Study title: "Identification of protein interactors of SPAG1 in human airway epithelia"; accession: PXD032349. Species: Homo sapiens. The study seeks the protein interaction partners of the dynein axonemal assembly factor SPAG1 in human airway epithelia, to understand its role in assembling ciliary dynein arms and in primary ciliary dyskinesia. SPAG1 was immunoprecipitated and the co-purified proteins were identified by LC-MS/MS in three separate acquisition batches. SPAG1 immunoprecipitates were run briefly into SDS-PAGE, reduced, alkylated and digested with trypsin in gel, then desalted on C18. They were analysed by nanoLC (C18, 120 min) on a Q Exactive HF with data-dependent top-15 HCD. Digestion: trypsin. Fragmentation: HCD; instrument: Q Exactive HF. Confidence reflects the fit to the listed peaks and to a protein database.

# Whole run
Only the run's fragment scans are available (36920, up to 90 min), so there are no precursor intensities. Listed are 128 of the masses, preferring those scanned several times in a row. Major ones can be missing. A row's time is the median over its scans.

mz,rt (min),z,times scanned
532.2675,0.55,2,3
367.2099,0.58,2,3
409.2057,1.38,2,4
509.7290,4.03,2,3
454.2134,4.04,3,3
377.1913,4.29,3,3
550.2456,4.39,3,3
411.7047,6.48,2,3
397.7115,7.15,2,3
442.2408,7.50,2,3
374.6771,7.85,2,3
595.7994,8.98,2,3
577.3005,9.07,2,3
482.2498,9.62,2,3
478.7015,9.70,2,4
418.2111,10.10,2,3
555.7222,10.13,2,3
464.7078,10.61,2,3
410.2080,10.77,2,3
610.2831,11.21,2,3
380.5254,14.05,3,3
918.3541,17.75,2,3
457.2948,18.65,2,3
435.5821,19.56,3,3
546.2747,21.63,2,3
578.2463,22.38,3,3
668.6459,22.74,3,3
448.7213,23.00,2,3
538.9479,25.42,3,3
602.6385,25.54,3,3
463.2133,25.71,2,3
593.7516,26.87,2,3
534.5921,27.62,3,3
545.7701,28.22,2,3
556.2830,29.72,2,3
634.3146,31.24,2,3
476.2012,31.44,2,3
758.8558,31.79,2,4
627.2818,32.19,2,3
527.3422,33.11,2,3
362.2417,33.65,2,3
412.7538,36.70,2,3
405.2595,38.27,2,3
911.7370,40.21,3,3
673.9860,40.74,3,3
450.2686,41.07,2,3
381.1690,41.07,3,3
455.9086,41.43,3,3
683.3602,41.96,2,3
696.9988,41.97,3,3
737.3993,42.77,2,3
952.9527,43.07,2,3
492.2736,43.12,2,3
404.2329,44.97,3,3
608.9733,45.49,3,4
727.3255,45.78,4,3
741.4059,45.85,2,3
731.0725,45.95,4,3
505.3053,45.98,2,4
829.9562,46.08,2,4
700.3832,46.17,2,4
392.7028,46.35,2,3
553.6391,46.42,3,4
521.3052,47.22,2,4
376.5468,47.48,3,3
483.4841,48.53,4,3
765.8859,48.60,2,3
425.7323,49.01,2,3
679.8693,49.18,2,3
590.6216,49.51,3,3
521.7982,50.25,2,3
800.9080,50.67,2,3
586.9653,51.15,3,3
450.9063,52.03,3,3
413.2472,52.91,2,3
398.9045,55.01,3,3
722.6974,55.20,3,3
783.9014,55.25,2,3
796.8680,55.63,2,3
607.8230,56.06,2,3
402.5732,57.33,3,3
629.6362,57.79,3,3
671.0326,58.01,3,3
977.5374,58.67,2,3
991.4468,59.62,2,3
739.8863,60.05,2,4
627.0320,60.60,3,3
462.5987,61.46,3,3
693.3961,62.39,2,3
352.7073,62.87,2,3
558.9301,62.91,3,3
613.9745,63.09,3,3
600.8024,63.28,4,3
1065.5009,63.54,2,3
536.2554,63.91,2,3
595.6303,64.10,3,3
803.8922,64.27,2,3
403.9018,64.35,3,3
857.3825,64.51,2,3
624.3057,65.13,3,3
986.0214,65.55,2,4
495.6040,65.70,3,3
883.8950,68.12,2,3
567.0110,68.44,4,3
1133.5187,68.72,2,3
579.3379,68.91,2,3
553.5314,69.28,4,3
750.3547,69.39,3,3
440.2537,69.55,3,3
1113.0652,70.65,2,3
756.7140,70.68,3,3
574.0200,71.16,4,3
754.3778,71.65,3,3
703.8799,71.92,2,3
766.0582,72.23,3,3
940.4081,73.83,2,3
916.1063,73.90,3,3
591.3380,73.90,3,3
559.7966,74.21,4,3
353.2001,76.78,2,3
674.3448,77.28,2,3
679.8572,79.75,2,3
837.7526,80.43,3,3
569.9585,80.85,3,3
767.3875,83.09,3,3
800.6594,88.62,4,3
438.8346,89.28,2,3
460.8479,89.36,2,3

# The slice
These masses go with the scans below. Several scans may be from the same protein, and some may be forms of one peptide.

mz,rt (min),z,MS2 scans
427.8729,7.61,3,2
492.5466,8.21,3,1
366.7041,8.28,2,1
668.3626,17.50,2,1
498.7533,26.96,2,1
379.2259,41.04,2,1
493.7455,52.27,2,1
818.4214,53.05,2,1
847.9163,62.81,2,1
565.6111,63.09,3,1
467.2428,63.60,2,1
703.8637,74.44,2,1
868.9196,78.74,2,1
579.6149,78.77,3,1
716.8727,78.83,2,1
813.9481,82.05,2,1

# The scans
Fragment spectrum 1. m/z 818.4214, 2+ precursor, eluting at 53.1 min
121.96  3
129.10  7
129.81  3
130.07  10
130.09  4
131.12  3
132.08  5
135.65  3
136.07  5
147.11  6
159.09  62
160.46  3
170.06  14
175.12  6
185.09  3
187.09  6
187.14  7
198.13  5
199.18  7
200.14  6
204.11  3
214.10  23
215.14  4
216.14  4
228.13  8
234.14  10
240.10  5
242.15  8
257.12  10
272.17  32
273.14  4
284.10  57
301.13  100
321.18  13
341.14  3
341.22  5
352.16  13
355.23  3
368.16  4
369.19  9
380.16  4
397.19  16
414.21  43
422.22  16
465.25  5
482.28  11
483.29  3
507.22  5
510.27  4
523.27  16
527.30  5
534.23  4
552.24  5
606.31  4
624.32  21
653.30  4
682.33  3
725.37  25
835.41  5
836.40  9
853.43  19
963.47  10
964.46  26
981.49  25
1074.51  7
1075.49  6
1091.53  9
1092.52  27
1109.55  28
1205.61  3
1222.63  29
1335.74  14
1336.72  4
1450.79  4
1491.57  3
Interpreted peaks:
147.11	y1
234.14	y2
321.18	y3
422.22	y4
523.27	y5
624.32	y6
725.37	y7
853.43	y8
981.49	y9
1109.55	y10
1222.63	y11
301.13	b2
414.21	b3
527.30	b4
129.10	y1-H2O
130.09	y1-NH3
216.14	y2-H2O
606.31	y6-H2O
835.41	y8-H2O
836.40	y8-NH3
963.47	y9-H2O
964.46	y9-NH3
1091.53	y10-H2O
1092.52	y10-NH3
1205.61	y11-NH3
284.10	b2-NH3
397.19	b3-NH3
510.27	b4-NH3
273.14	a2
200.14	int NL-CO
228.13	int NL
242.15	int LQ
257.12	int QQ
341.22	int NLL
355.23	int LLQ
159.09	imm W
ID: WNLLQQQTTTTSSK
Match probability: 0.99
Protein: Keratin, type II cytoskeletal 4 (KRT4, P19013) (or a close relative), a common contaminant

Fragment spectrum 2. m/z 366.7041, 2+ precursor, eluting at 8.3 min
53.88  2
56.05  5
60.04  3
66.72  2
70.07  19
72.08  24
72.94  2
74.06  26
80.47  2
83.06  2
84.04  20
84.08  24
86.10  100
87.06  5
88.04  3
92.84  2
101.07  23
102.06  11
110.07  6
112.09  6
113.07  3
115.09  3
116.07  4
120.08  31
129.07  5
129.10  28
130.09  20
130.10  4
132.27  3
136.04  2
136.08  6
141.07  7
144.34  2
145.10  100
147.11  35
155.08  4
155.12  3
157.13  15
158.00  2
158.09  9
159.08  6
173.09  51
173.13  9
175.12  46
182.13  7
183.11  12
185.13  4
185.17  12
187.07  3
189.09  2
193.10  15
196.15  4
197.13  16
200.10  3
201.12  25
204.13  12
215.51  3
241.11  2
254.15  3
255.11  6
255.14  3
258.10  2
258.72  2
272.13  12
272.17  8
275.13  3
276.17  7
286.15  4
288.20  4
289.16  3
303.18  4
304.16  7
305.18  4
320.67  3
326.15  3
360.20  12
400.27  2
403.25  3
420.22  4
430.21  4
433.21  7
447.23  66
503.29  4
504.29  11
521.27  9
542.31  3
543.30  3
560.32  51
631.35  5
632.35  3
Interpreted peaks:
175.12	y1
289.16	y2
360.20	y3
447.23	y4
560.32	y5
631.35	y6
173.09	b2
158.09	y1-NH3
272.13	y2-NH3
430.21	y4-NH3
542.31	y5-H2O
155.08	b2-H2O
74.06	a1
145.10	a2
141.07	int SA-H2O
157.13	int AL-CO
159.08	int SA
173.13	int LS-CO
183.11	int LS-H2O
185.13	int AL
201.12	int LS
60.04	imm S
86.10	imm L/I
87.06	imm N
112.09	imm R-NH3
ID: TALSANR
Match probability: 0.99
Protein: Unconventional myosin-Ic (MYO1C, O00159)

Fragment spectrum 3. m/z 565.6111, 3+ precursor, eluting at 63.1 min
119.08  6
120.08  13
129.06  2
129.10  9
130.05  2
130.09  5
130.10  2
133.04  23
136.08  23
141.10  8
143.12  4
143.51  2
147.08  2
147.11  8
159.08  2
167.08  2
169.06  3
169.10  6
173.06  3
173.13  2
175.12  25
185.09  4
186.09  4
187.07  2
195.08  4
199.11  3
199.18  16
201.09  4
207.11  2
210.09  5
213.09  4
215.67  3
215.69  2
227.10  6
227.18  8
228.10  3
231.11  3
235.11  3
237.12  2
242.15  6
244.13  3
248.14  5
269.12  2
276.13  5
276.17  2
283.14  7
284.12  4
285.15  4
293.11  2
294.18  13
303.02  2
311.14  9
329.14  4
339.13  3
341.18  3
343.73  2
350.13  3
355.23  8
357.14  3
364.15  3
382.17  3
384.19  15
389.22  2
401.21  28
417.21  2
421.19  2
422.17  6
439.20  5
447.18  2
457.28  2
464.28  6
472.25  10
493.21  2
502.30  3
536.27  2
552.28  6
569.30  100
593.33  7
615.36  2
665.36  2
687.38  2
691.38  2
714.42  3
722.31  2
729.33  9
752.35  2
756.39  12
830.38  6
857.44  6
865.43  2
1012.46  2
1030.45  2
Interpreted peaks:
175.12	y1
401.21	y3
472.25	y4
569.30	y5
285.15	y5 2+
729.33	y6
830.38	y7
1030.45	y9
227.18	b2
355.23	b3
502.30	b4
665.36	b5
865.43	b7
384.19	y3-NH3
552.28	y5-NH3
1012.46	y9-H2O
199.18	a2
141.10	int PA-CO
169.10	int PA
199.11	int PE-CO
201.09	int AE
207.11	int YA-CO
227.10	int PE
235.11	int YA
242.15	int LQ
248.14	int QF-CO
276.13	int QF
283.14	int FY-CO
311.14	int FY
364.15	int YAE
382.17	int FYA
389.22	int LQF
439.20	int QFY
120.08	imm F
133.04	imm C(cam)
136.08	imm Y
ID: LLQFYAETC[Carbamidomethyl]PAPER
Match probability: 0.99
Protein: Unconventional myosin-Ic (MYO1C, O00159)

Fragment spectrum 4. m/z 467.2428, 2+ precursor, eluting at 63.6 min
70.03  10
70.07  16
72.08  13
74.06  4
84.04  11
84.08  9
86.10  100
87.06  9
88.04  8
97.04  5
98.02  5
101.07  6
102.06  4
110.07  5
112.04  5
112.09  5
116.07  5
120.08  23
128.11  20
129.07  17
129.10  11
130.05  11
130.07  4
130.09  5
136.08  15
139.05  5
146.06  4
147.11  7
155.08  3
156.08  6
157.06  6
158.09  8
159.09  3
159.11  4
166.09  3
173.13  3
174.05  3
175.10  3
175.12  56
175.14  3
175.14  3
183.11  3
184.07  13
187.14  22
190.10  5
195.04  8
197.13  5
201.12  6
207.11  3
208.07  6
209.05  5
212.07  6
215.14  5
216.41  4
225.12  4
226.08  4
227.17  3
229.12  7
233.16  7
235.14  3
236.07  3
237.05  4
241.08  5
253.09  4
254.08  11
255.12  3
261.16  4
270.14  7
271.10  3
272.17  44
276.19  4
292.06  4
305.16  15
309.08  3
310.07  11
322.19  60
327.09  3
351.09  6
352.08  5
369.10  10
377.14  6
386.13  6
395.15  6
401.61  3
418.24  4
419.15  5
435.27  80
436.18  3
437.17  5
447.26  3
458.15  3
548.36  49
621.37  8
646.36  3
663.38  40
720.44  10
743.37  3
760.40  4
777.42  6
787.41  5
Interpreted peaks:
175.12	y1
322.19	y2
435.27	y3
548.36	y4
663.38	y5
777.42	y6
157.06	b1
271.10	b2
386.13	b3
158.09	y1-NH3
305.16	y2-NH3
418.24	y3-NH3
760.40	y6-NH3
253.09	b2-H2O
254.08	b2-NH3
369.10	b3-NH3
129.07	a1
201.12	int DL-CO
227.17	int LL
229.12	int DL
233.16	int LF-CO
261.16	int LF
86.10	imm L/I
87.06	imm N
88.04	imm D
112.09	imm R-NH3
120.08	imm F
ID: [Acetyl]-NNDLLFR
Match probability: 0.90
Protein: Unconventional myosin-Ic (MYO1C, O00159) (or a close relative)

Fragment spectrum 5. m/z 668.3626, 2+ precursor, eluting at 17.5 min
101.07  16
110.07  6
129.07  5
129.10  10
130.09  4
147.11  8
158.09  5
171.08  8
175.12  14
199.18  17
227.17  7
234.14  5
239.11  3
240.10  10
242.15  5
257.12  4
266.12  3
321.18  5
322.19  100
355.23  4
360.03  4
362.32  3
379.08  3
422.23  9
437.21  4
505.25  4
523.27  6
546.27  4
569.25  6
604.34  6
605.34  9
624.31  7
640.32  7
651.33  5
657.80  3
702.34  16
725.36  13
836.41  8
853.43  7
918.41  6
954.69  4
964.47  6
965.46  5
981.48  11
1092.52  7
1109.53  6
Relative to scan 1, this peptide measures about 300.12 Da lighter. Shared peaks include that scan's y3, y4, y5, y6, y7, y8, y9 and y10. Shifted by that mass: that scan's b4 to 227.17 (b2 here).
Interpreted peaks:
147.11	y1
234.14	y2
321.18	y3
422.23	y4
523.27	y5
624.31	y6
725.36	y7
853.43	y8
981.48	y9
1109.53	y10
227.17	b2
355.23	b3
129.10	y1-H2O
130.09	y1-NH3
505.25	y5-H2O
836.41	y8-NH3
964.47	y9-NH3
1092.52	y10-NH3
546.27	y10-H2O 2+
199.18	a2
101.07	imm Q
ID: LLQQQTTTTSSK
Match probability: 0.99
Protein: Keratin, type II cytoskeletal 4 (KRT4, P19013) (or a close relative), a common contaminant

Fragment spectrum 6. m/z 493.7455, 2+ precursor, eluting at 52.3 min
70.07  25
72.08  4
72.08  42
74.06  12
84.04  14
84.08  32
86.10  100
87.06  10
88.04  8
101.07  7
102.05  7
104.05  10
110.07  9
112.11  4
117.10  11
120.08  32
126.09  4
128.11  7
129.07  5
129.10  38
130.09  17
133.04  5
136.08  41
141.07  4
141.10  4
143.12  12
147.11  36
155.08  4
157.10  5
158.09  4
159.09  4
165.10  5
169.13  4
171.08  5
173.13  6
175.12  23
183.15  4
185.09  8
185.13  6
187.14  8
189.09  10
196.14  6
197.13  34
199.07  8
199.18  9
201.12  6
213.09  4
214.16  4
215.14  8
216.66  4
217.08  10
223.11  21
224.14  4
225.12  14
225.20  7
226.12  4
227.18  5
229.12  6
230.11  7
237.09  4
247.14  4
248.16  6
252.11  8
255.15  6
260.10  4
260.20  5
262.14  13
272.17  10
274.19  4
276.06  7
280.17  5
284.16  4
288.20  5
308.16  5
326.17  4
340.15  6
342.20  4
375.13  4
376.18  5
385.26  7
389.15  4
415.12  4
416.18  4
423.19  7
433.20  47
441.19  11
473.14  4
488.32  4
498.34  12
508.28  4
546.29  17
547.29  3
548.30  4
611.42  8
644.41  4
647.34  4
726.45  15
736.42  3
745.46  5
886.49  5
Interpreted peaks:
147.11	y1
262.14	y2
376.18	y3
433.20	y4
546.29	y5
647.34	y6
225.12	b2
340.15	b3
441.19	b4
129.10	y1-H2O
130.09	y1-NH3
416.18	y4-NH3
423.19	b4-H2O
84.04	a1
197.13	a2
74.06	imm T
84.08	imm K-NH3
86.10	imm L/I
87.06	imm N
88.04	imm D
101.07	imm Q
ID: [Gln->pyro-Glu]-QLDTLGNDK
Match probability: 0.99
Protein: Keratin, type II cytoskeletal 4 (KRT4, P19013) (or a close relative), a common contaminant

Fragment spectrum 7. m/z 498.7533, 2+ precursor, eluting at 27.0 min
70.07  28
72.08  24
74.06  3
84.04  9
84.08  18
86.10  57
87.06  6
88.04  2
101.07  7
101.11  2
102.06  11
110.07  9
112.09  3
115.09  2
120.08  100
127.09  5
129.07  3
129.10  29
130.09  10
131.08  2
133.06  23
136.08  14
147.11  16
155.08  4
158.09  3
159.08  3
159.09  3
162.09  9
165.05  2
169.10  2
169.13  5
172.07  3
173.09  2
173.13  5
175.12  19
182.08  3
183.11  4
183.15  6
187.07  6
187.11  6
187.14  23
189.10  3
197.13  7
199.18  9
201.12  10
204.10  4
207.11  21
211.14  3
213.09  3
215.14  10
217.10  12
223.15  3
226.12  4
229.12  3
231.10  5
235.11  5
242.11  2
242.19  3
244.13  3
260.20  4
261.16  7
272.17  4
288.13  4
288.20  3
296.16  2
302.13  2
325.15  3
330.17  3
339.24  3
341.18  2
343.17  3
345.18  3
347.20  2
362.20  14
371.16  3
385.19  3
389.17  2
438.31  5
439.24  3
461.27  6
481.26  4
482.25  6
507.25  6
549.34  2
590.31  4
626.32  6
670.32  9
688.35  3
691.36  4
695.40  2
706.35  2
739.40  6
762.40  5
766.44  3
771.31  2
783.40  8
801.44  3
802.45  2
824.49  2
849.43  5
Interpreted peaks:
147.11	y1
261.16	y2
362.20	y3
461.27	y4
590.31	y5
691.36	y6
762.40	y7
849.43	y8
235.11	b2
129.10	y1-H2O
130.09	y1-NH3
244.13	y2-NH3
345.18	y3-NH3
217.10	b2-H2O
288.13	b3-H2O
207.11	a2
302.13	int ATE
330.17	int TEV
389.17	int SATE
72.08	imm V
74.06	imm T
84.04	imm E-H2O
84.08	imm K-NH3
87.06	imm N
101.11	imm K
102.06	imm E
120.08	imm F
ID: FSATEVTNK
Match probability: 0.99
Protein: Cell cycle and apoptosis regulator protein 2 (CCAR2, Q8N163)

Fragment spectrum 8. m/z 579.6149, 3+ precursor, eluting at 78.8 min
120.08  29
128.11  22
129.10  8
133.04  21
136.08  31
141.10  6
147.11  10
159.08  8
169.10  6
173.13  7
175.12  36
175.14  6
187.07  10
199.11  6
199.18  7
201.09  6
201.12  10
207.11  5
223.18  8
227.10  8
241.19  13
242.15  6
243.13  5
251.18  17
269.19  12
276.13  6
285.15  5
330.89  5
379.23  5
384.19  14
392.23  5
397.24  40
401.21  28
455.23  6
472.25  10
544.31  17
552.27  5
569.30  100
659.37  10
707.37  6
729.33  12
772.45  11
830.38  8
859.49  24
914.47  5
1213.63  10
Against scan 3, this peptide measures about 42.01 Da heavier. The peaks in common include scan 3's y1, y3, y4, y5, y5 2+, y6 and y7. Moved by the same mass: scan 3's b2 to 269.19, b3 to 397.24, b4 to 544.31, b5 to 707.37.
Interpreted peaks:
175.12	y1
401.21	y3
472.25	y4
569.30	y5
285.15	y5 2+
729.33	y6
830.38	y7
269.19	b2
397.24	b3
544.31	b4
707.37	b5
384.19	y3-NH3
455.23	y4-NH3
552.27	y5-NH3
251.18	b2-H2O
379.23	b3-H2O
128.11	a1
241.19	a2
141.10	int PA-CO
169.10	int PA
199.11	int PE-CO
201.09	int AE
227.10	int PE
242.15	int LQ
276.13	int QF
120.08	imm F
133.04	imm C(cam)
136.08	imm Y
ID: [Acetyl]-LLQFYAETC[Carbamidomethyl]PAPER
Match probability: 0.90
Protein: Unconventional myosin-Ic (MYO1C, O00159)

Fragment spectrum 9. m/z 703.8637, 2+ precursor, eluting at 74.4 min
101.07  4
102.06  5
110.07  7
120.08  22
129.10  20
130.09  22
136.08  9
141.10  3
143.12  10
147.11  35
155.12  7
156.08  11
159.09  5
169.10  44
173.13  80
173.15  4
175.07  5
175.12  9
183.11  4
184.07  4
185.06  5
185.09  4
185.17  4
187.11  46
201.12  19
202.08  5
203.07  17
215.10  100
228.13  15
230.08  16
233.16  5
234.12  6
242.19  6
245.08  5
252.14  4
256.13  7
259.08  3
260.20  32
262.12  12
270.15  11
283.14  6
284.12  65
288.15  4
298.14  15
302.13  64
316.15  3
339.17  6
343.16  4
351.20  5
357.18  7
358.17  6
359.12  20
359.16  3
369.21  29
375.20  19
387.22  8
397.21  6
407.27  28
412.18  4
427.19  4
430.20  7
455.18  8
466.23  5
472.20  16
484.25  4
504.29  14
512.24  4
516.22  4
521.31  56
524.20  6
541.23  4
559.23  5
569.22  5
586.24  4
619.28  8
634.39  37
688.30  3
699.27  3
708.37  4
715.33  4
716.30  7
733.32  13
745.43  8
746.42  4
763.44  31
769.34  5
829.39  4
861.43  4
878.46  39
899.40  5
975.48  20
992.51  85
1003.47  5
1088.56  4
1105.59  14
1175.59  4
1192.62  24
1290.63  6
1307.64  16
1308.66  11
Interpreted peaks:
147.11	y1
260.20	y2
407.27	y3
521.31	y4
634.39	y5
763.44	y6
878.46	y7
992.51	y8
1105.59	y9
1192.62	y10
1307.64	y11
215.10	b2
302.13	b3
129.10	y1-H2O
130.09	y1-NH3
242.19	y2-H2O
504.29	y4-NH3
745.43	y6-H2O
746.42	y6-NH3
861.43	y7-NH3
975.48	y8-NH3
1088.56	y9-NH3
1175.59	y10-NH3
1290.63	y11-NH3
284.12	b3-H2O
397.21	b4-H2O
512.24	b5-NH3
187.11	a2
173.13	int SL-CO
175.07	int DS-CO
183.11	int SL-H2O
185.06	int DS-H2O
201.12	int SL
202.08	int ND-CO
203.07	int DS
228.13	int LN
230.08	int ND
234.12	int NF-CO
245.08	int DE
262.12	int NF
298.14	int DSL-H2O
316.15	int DSL
339.17	int EIN-H2O
343.16	int LND
357.18	int EIN
359.12	int NDE
375.20	int INF
430.20	int DSLN
472.20	int LNDE
102.06	imm E
120.08	imm F
ID: VDSLNDEINFLK
Match probability: 0.99
Protein: Keratin, type II cytoskeletal 4 (KRT4, P19013) (or a close relative), a common contaminant

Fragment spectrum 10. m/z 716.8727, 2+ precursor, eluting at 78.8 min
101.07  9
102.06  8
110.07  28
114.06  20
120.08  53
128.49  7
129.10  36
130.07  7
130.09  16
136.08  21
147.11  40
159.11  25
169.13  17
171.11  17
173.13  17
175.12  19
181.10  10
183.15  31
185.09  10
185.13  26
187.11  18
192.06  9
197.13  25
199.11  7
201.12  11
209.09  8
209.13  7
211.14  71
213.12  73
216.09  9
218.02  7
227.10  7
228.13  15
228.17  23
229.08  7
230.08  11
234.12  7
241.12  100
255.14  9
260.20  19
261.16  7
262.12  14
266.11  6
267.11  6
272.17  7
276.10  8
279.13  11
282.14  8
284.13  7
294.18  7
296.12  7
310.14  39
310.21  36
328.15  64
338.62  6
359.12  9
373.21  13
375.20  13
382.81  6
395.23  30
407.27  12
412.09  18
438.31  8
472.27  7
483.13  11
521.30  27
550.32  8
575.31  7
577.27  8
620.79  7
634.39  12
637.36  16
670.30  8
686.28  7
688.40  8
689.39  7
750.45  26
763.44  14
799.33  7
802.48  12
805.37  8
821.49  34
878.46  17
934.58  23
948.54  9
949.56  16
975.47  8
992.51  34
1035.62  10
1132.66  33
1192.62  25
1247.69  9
Against scan 9, this peptide measures about 26.02 Da heavier. Shared peaks include scan 9's y2, y3, y4, y5, y6, y7, y8 and y10. Shifted by that mass: scan 9's b2 to 241.12, b3 to 328.15.
Interpreted peaks:
147.11	y1
260.20	y2
407.27	y3
521.30	y4
634.39	y5
763.44	y6
878.46	y7
992.51	y8
1192.62	y10
241.12	b2
328.15	b3
670.30	b6
799.33	b7
129.10	y1-H2O
130.09	y1-NH3
975.47	y8-NH3
310.14	b3-H2O
213.12	a2
375.20	int INF
102.06	imm E
120.08	imm F
ID: [Delta:H(2)C(2)]-VDSLNDEINFLK
Match probability: 0.85
Protein: Keratin, type II cytoskeletal 4 (KRT4, P19013) (or a close relative), a common contaminant

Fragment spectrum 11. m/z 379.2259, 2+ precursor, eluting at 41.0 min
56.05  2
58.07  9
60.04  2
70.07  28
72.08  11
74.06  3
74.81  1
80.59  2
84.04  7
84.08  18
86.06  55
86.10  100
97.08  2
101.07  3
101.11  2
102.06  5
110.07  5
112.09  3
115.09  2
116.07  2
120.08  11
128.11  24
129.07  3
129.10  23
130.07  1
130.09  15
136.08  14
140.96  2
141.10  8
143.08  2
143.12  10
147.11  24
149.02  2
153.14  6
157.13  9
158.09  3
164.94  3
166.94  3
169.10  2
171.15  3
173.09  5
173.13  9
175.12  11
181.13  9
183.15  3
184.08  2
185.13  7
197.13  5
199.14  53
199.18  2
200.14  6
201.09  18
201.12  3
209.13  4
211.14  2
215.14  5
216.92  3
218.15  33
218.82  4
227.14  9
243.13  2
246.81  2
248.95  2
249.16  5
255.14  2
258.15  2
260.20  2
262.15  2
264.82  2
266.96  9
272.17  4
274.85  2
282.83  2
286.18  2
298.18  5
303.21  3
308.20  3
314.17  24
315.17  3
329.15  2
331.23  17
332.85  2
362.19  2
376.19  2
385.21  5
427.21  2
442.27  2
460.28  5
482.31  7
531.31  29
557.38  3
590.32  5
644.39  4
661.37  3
Interpreted peaks:
147.11	y1
218.15	y2
331.23	y3
460.28	y4
531.31	y5
644.39	y6
227.14	b2
298.18	b3
427.21	b4
129.10	y1-H2O
130.09	y1-NH3
201.12	y2-NH3
442.27	y4-H2O
209.13	b2-H2O
86.06	a1
199.14	a2
157.13	int LA-CO
173.09	int AE-CO
185.13	int LA
201.09	int AE
215.14	int EI-CO
243.13	int EI
314.17	int LAE
385.21	int AEIA
84.04	imm E-H2O
84.08	imm K-NH3
86.10	imm L/I
101.11	imm K
102.06	imm E
ID: [Acetyl]-ALAEIAK
Match probability: 0.90
Protein: Splicing factor, proline- and glutamine-rich (SFPQ, P23246) (or a close relative)

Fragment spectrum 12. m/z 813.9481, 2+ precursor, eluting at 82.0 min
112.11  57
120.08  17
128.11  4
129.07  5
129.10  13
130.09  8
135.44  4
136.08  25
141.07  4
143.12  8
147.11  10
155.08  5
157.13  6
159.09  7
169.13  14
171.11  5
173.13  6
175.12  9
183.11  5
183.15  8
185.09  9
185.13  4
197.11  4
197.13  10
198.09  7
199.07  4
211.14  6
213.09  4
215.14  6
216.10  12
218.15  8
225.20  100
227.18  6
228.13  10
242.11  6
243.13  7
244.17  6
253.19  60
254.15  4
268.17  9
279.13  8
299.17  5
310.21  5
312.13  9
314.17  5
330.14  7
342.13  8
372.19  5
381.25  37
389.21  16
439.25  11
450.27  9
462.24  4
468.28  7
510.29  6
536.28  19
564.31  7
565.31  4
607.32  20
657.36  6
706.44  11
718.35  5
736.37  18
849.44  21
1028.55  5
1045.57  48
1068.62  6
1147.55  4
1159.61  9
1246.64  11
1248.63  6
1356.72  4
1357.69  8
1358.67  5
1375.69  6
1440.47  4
Interpreted peaks:
147.11	y1
218.15	y2
389.21	y4
536.28	y5
607.32	y6
736.37	y7
849.44	y8
1045.57	y10
1159.61	y11
1246.64	y12
253.19	b2
381.25	b3
468.28	b4
129.10	y1-H2O
130.09	y1-NH3
372.19	y4-NH3
718.35	y7-H2O
1028.55	y10-NH3
1357.69	y13-NH3
450.27	b4-H2O
564.31	b5-H2O
112.11	a1
225.20	a2
169.13	int PV-CO
197.13	int PV
198.09	int QS-H2O
215.14	int LE-CO
216.10	int QS
243.13	int LE
310.21	int PVL
312.13	int QSN-H2O
314.17	int LEA
330.14	int QSN
439.25	int PVLE
510.29	int PVLEA
657.36	int PVLEAF
120.08	imm F
ID: [Delta:H(2)C(2)]-LLQSNPVLEAFGNAK
Match probability: 0.85
Protein: Unconventional myosin-Ic (MYO1C, O00159) (or a close relative)

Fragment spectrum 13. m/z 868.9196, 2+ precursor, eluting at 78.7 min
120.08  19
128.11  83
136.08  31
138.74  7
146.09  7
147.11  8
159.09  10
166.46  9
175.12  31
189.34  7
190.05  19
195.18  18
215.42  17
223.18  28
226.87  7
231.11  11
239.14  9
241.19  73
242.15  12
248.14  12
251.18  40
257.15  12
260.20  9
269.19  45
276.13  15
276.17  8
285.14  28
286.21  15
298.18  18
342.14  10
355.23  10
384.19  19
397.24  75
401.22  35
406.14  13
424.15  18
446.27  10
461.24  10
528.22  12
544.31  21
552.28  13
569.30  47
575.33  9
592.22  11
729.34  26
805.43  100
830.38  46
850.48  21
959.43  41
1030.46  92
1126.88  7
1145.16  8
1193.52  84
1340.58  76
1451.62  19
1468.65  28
Same neutral mass as scan 8, in a different charge state and at about the same time. The peaks in common include that scan's b2, b3, b4, y1, y3, y5, y6 and y7.
Interpreted peaks:
175.12	y1
401.22	y3
569.30	y5
729.34	y6
830.38	y7
959.43	y8
1030.46	y9
1193.52	y10
1340.58	y11
1468.65	y12
269.19	b2
397.24	b3
544.31	b4
384.19	y3-NH3
552.28	y5-NH3
1451.62	y12-NH3
251.18	b2-H2O
128.11	a1
241.19	a2
242.15	int LQ
248.14	int QF-CO
276.13	int QF
120.08	imm F
136.08	imm Y
ID: [Acetyl]-LLQFYAETC[Carbamidomethyl]PAPER
Match probability: 0.80
Protein: Unconventional myosin-Ic (MYO1C, O00159), if the peptide is right

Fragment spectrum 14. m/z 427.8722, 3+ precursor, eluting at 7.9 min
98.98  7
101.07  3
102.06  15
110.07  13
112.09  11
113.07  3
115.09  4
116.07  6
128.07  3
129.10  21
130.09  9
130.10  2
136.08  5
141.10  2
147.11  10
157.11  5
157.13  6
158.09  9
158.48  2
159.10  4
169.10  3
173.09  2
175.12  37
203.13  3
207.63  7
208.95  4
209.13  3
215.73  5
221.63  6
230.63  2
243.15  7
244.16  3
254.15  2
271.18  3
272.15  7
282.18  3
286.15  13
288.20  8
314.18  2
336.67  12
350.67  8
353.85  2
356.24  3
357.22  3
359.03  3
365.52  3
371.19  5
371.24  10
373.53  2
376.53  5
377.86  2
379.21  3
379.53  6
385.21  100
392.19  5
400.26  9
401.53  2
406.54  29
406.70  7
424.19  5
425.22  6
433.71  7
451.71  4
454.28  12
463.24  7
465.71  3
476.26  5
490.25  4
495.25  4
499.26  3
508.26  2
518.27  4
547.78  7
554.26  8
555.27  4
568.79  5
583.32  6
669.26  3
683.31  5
Interpreted peaks:
175.12	y1
288.20	y2
157.11	b2 2+
221.63	b3 2+
286.15	b4 2+
350.67	b5 2+
424.19	b6 2+
158.09	y1-NH3
271.18	y2-NH3
371.24	y3-CH4SO
425.22	b3-NH3
554.26	b4-NH3
683.31	b5-NH3
406.54	precursor-CH4SO 3+
102.06	imm E
112.09	imm R-NH3
ID: RREEEM[Oxidation]M[Oxidation]IR
Match probability: 0.99
Protein: Splicing factor, proline- and glutamine-rich (SFPQ, P23246)

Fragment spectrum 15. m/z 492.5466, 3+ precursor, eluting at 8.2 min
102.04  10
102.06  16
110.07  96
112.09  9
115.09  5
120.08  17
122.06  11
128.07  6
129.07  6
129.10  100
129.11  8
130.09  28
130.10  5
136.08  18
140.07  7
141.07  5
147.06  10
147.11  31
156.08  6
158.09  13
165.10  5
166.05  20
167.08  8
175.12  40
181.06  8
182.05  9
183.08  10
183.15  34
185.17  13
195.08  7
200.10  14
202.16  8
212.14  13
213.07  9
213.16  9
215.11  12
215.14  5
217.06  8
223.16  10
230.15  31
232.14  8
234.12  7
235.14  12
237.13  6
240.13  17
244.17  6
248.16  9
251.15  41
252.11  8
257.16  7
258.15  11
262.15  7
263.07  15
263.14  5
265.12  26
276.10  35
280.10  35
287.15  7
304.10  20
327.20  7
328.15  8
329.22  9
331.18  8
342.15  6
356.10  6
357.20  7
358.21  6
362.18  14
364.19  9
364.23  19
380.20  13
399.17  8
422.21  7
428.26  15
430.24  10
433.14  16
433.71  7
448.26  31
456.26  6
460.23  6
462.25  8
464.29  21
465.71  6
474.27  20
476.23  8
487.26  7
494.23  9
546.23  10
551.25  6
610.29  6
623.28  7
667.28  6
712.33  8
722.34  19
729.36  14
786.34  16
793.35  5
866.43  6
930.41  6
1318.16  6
Interpreted peaks:
147.11	y1
422.21	y3
551.25	y4
793.35	y6
930.41	y7
465.71	y7 2+
304.10	b2
433.14	b3
546.23	b4
342.15	b5 2+
399.17	b6 2+
129.10	y1-H2O
130.09	y1-NH3
257.16	y2-H2O
258.15	y2-NH3
729.36	y6-CH4SO
433.71	y7-CH4SO 2+
147.06	a1
276.10	a2
362.18	int ELH-H2O
380.20	int ELH
494.23	int ELHN
102.06	imm E
110.07	imm H
ID: [Carbamyl]-MEELHNQEM[Oxidation]QK
Match probability: 0.70
Protein: Splicing factor, proline- and glutamine-rich (SFPQ, P23246), if the peptide is right

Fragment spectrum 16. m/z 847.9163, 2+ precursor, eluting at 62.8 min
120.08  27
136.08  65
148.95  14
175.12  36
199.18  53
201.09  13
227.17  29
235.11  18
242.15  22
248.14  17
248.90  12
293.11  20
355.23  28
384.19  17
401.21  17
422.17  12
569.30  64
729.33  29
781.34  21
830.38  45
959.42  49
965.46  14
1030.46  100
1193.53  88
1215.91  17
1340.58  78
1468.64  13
The same neutral mass as scan 3, in a different charge state and at about the same time. Shared peaks include scan 3's b2, b3, y1, y3, y5, y6, y7 and y9.
Interpreted peaks:
175.12	y1
401.21	y3
569.30	y5
729.33	y6
830.38	y7
959.42	y8
1030.46	y9
1193.53	y10
1340.58	y11
1468.64	y12
227.17	b2
355.23	b3
384.19	y3-NH3
199.18	a2
235.11	int YA
242.15	int LQ
120.08	imm F
136.08	imm Y
ID: LLQFYAETC[Carbamidomethyl]PAPER
Match probability: 0.99
Protein: Unconventional myosin-Ic (MYO1C, O00159)

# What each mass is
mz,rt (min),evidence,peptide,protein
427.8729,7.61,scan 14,RREEEM[Oxidation]M[Oxidation]IR,SFPQ
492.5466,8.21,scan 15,[Carbamyl]-MEELHNQEM[Oxidation]QK (uncertain),"SFPQ, if the peptide is right"
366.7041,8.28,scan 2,TALSANR,MYO1C
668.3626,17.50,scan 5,LLQQQTTTTSSK,"KRT4 (or a close relative), a contaminant"
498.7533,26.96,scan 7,FSATEVTNK,CCAR2
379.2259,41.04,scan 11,[Acetyl]-ALAEIAK,SFPQ (or a close relative)
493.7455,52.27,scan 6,[Gln->pyro-Glu]-QLDTLGNDK,"KRT4 (or a close relative), a contaminant"
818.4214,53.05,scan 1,WNLLQQQTTTTSSK,"KRT4 (or a close relative), a contaminant"
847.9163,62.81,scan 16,LLQFYAETC[Carbamidomethyl]PAPER,MYO1C
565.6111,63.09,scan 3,LLQFYAETC[Carbamidomethyl]PAPER,MYO1C
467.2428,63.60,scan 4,[Acetyl]-NNDLLFR,MYO1C (or a close relative)
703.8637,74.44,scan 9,VDSLNDEINFLK,"KRT4 (or a close relative), a contaminant"
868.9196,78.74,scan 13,[Acetyl]-LLQFYAETC[Carbamidomethyl]PAPER (uncertain),"MYO1C, if the peptide is right"
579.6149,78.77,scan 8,[Acetyl]-LLQFYAETC[Carbamidomethyl]PAPER,MYO1C
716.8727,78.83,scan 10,[Delta:H(2)C(2)]-VDSLNDEINFLK,"KRT4 (or a close relative), a contaminant"
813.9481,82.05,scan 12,[Delta:H(2)C(2)]-LLQSNPVLEAFGNAK,MYO1C (or a close relative)

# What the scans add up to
- Scans 1, 5, 6, 9 and 10: 4 peptides of Keratin, type II cytoskeletal 4 (KRT4, P19013), a common contaminant. These scans cover residues 169-182, 198-206 and 262-273 of its 520 residues.
- Scans 2, 3, 4, 8, 12 and 16: 4 peptides of Unconventional myosin-Ic (MYO1C, O00159). These scans cover residues 153-166, 174-188, 562-568 and 1006-1012 of its 1063 residues. 2 of the peptides could also come from a close relative. Scan 13 may belong here too.
- Scans 11 and 14: 2 peptides of Splicing factor, proline- and glutamine-rich (SFPQ, P23246). These scans cover residues 343-349 and 573-581 of its 707 residues. 1 of the peptides could also come from a close relative. Scan 15 may belong here too.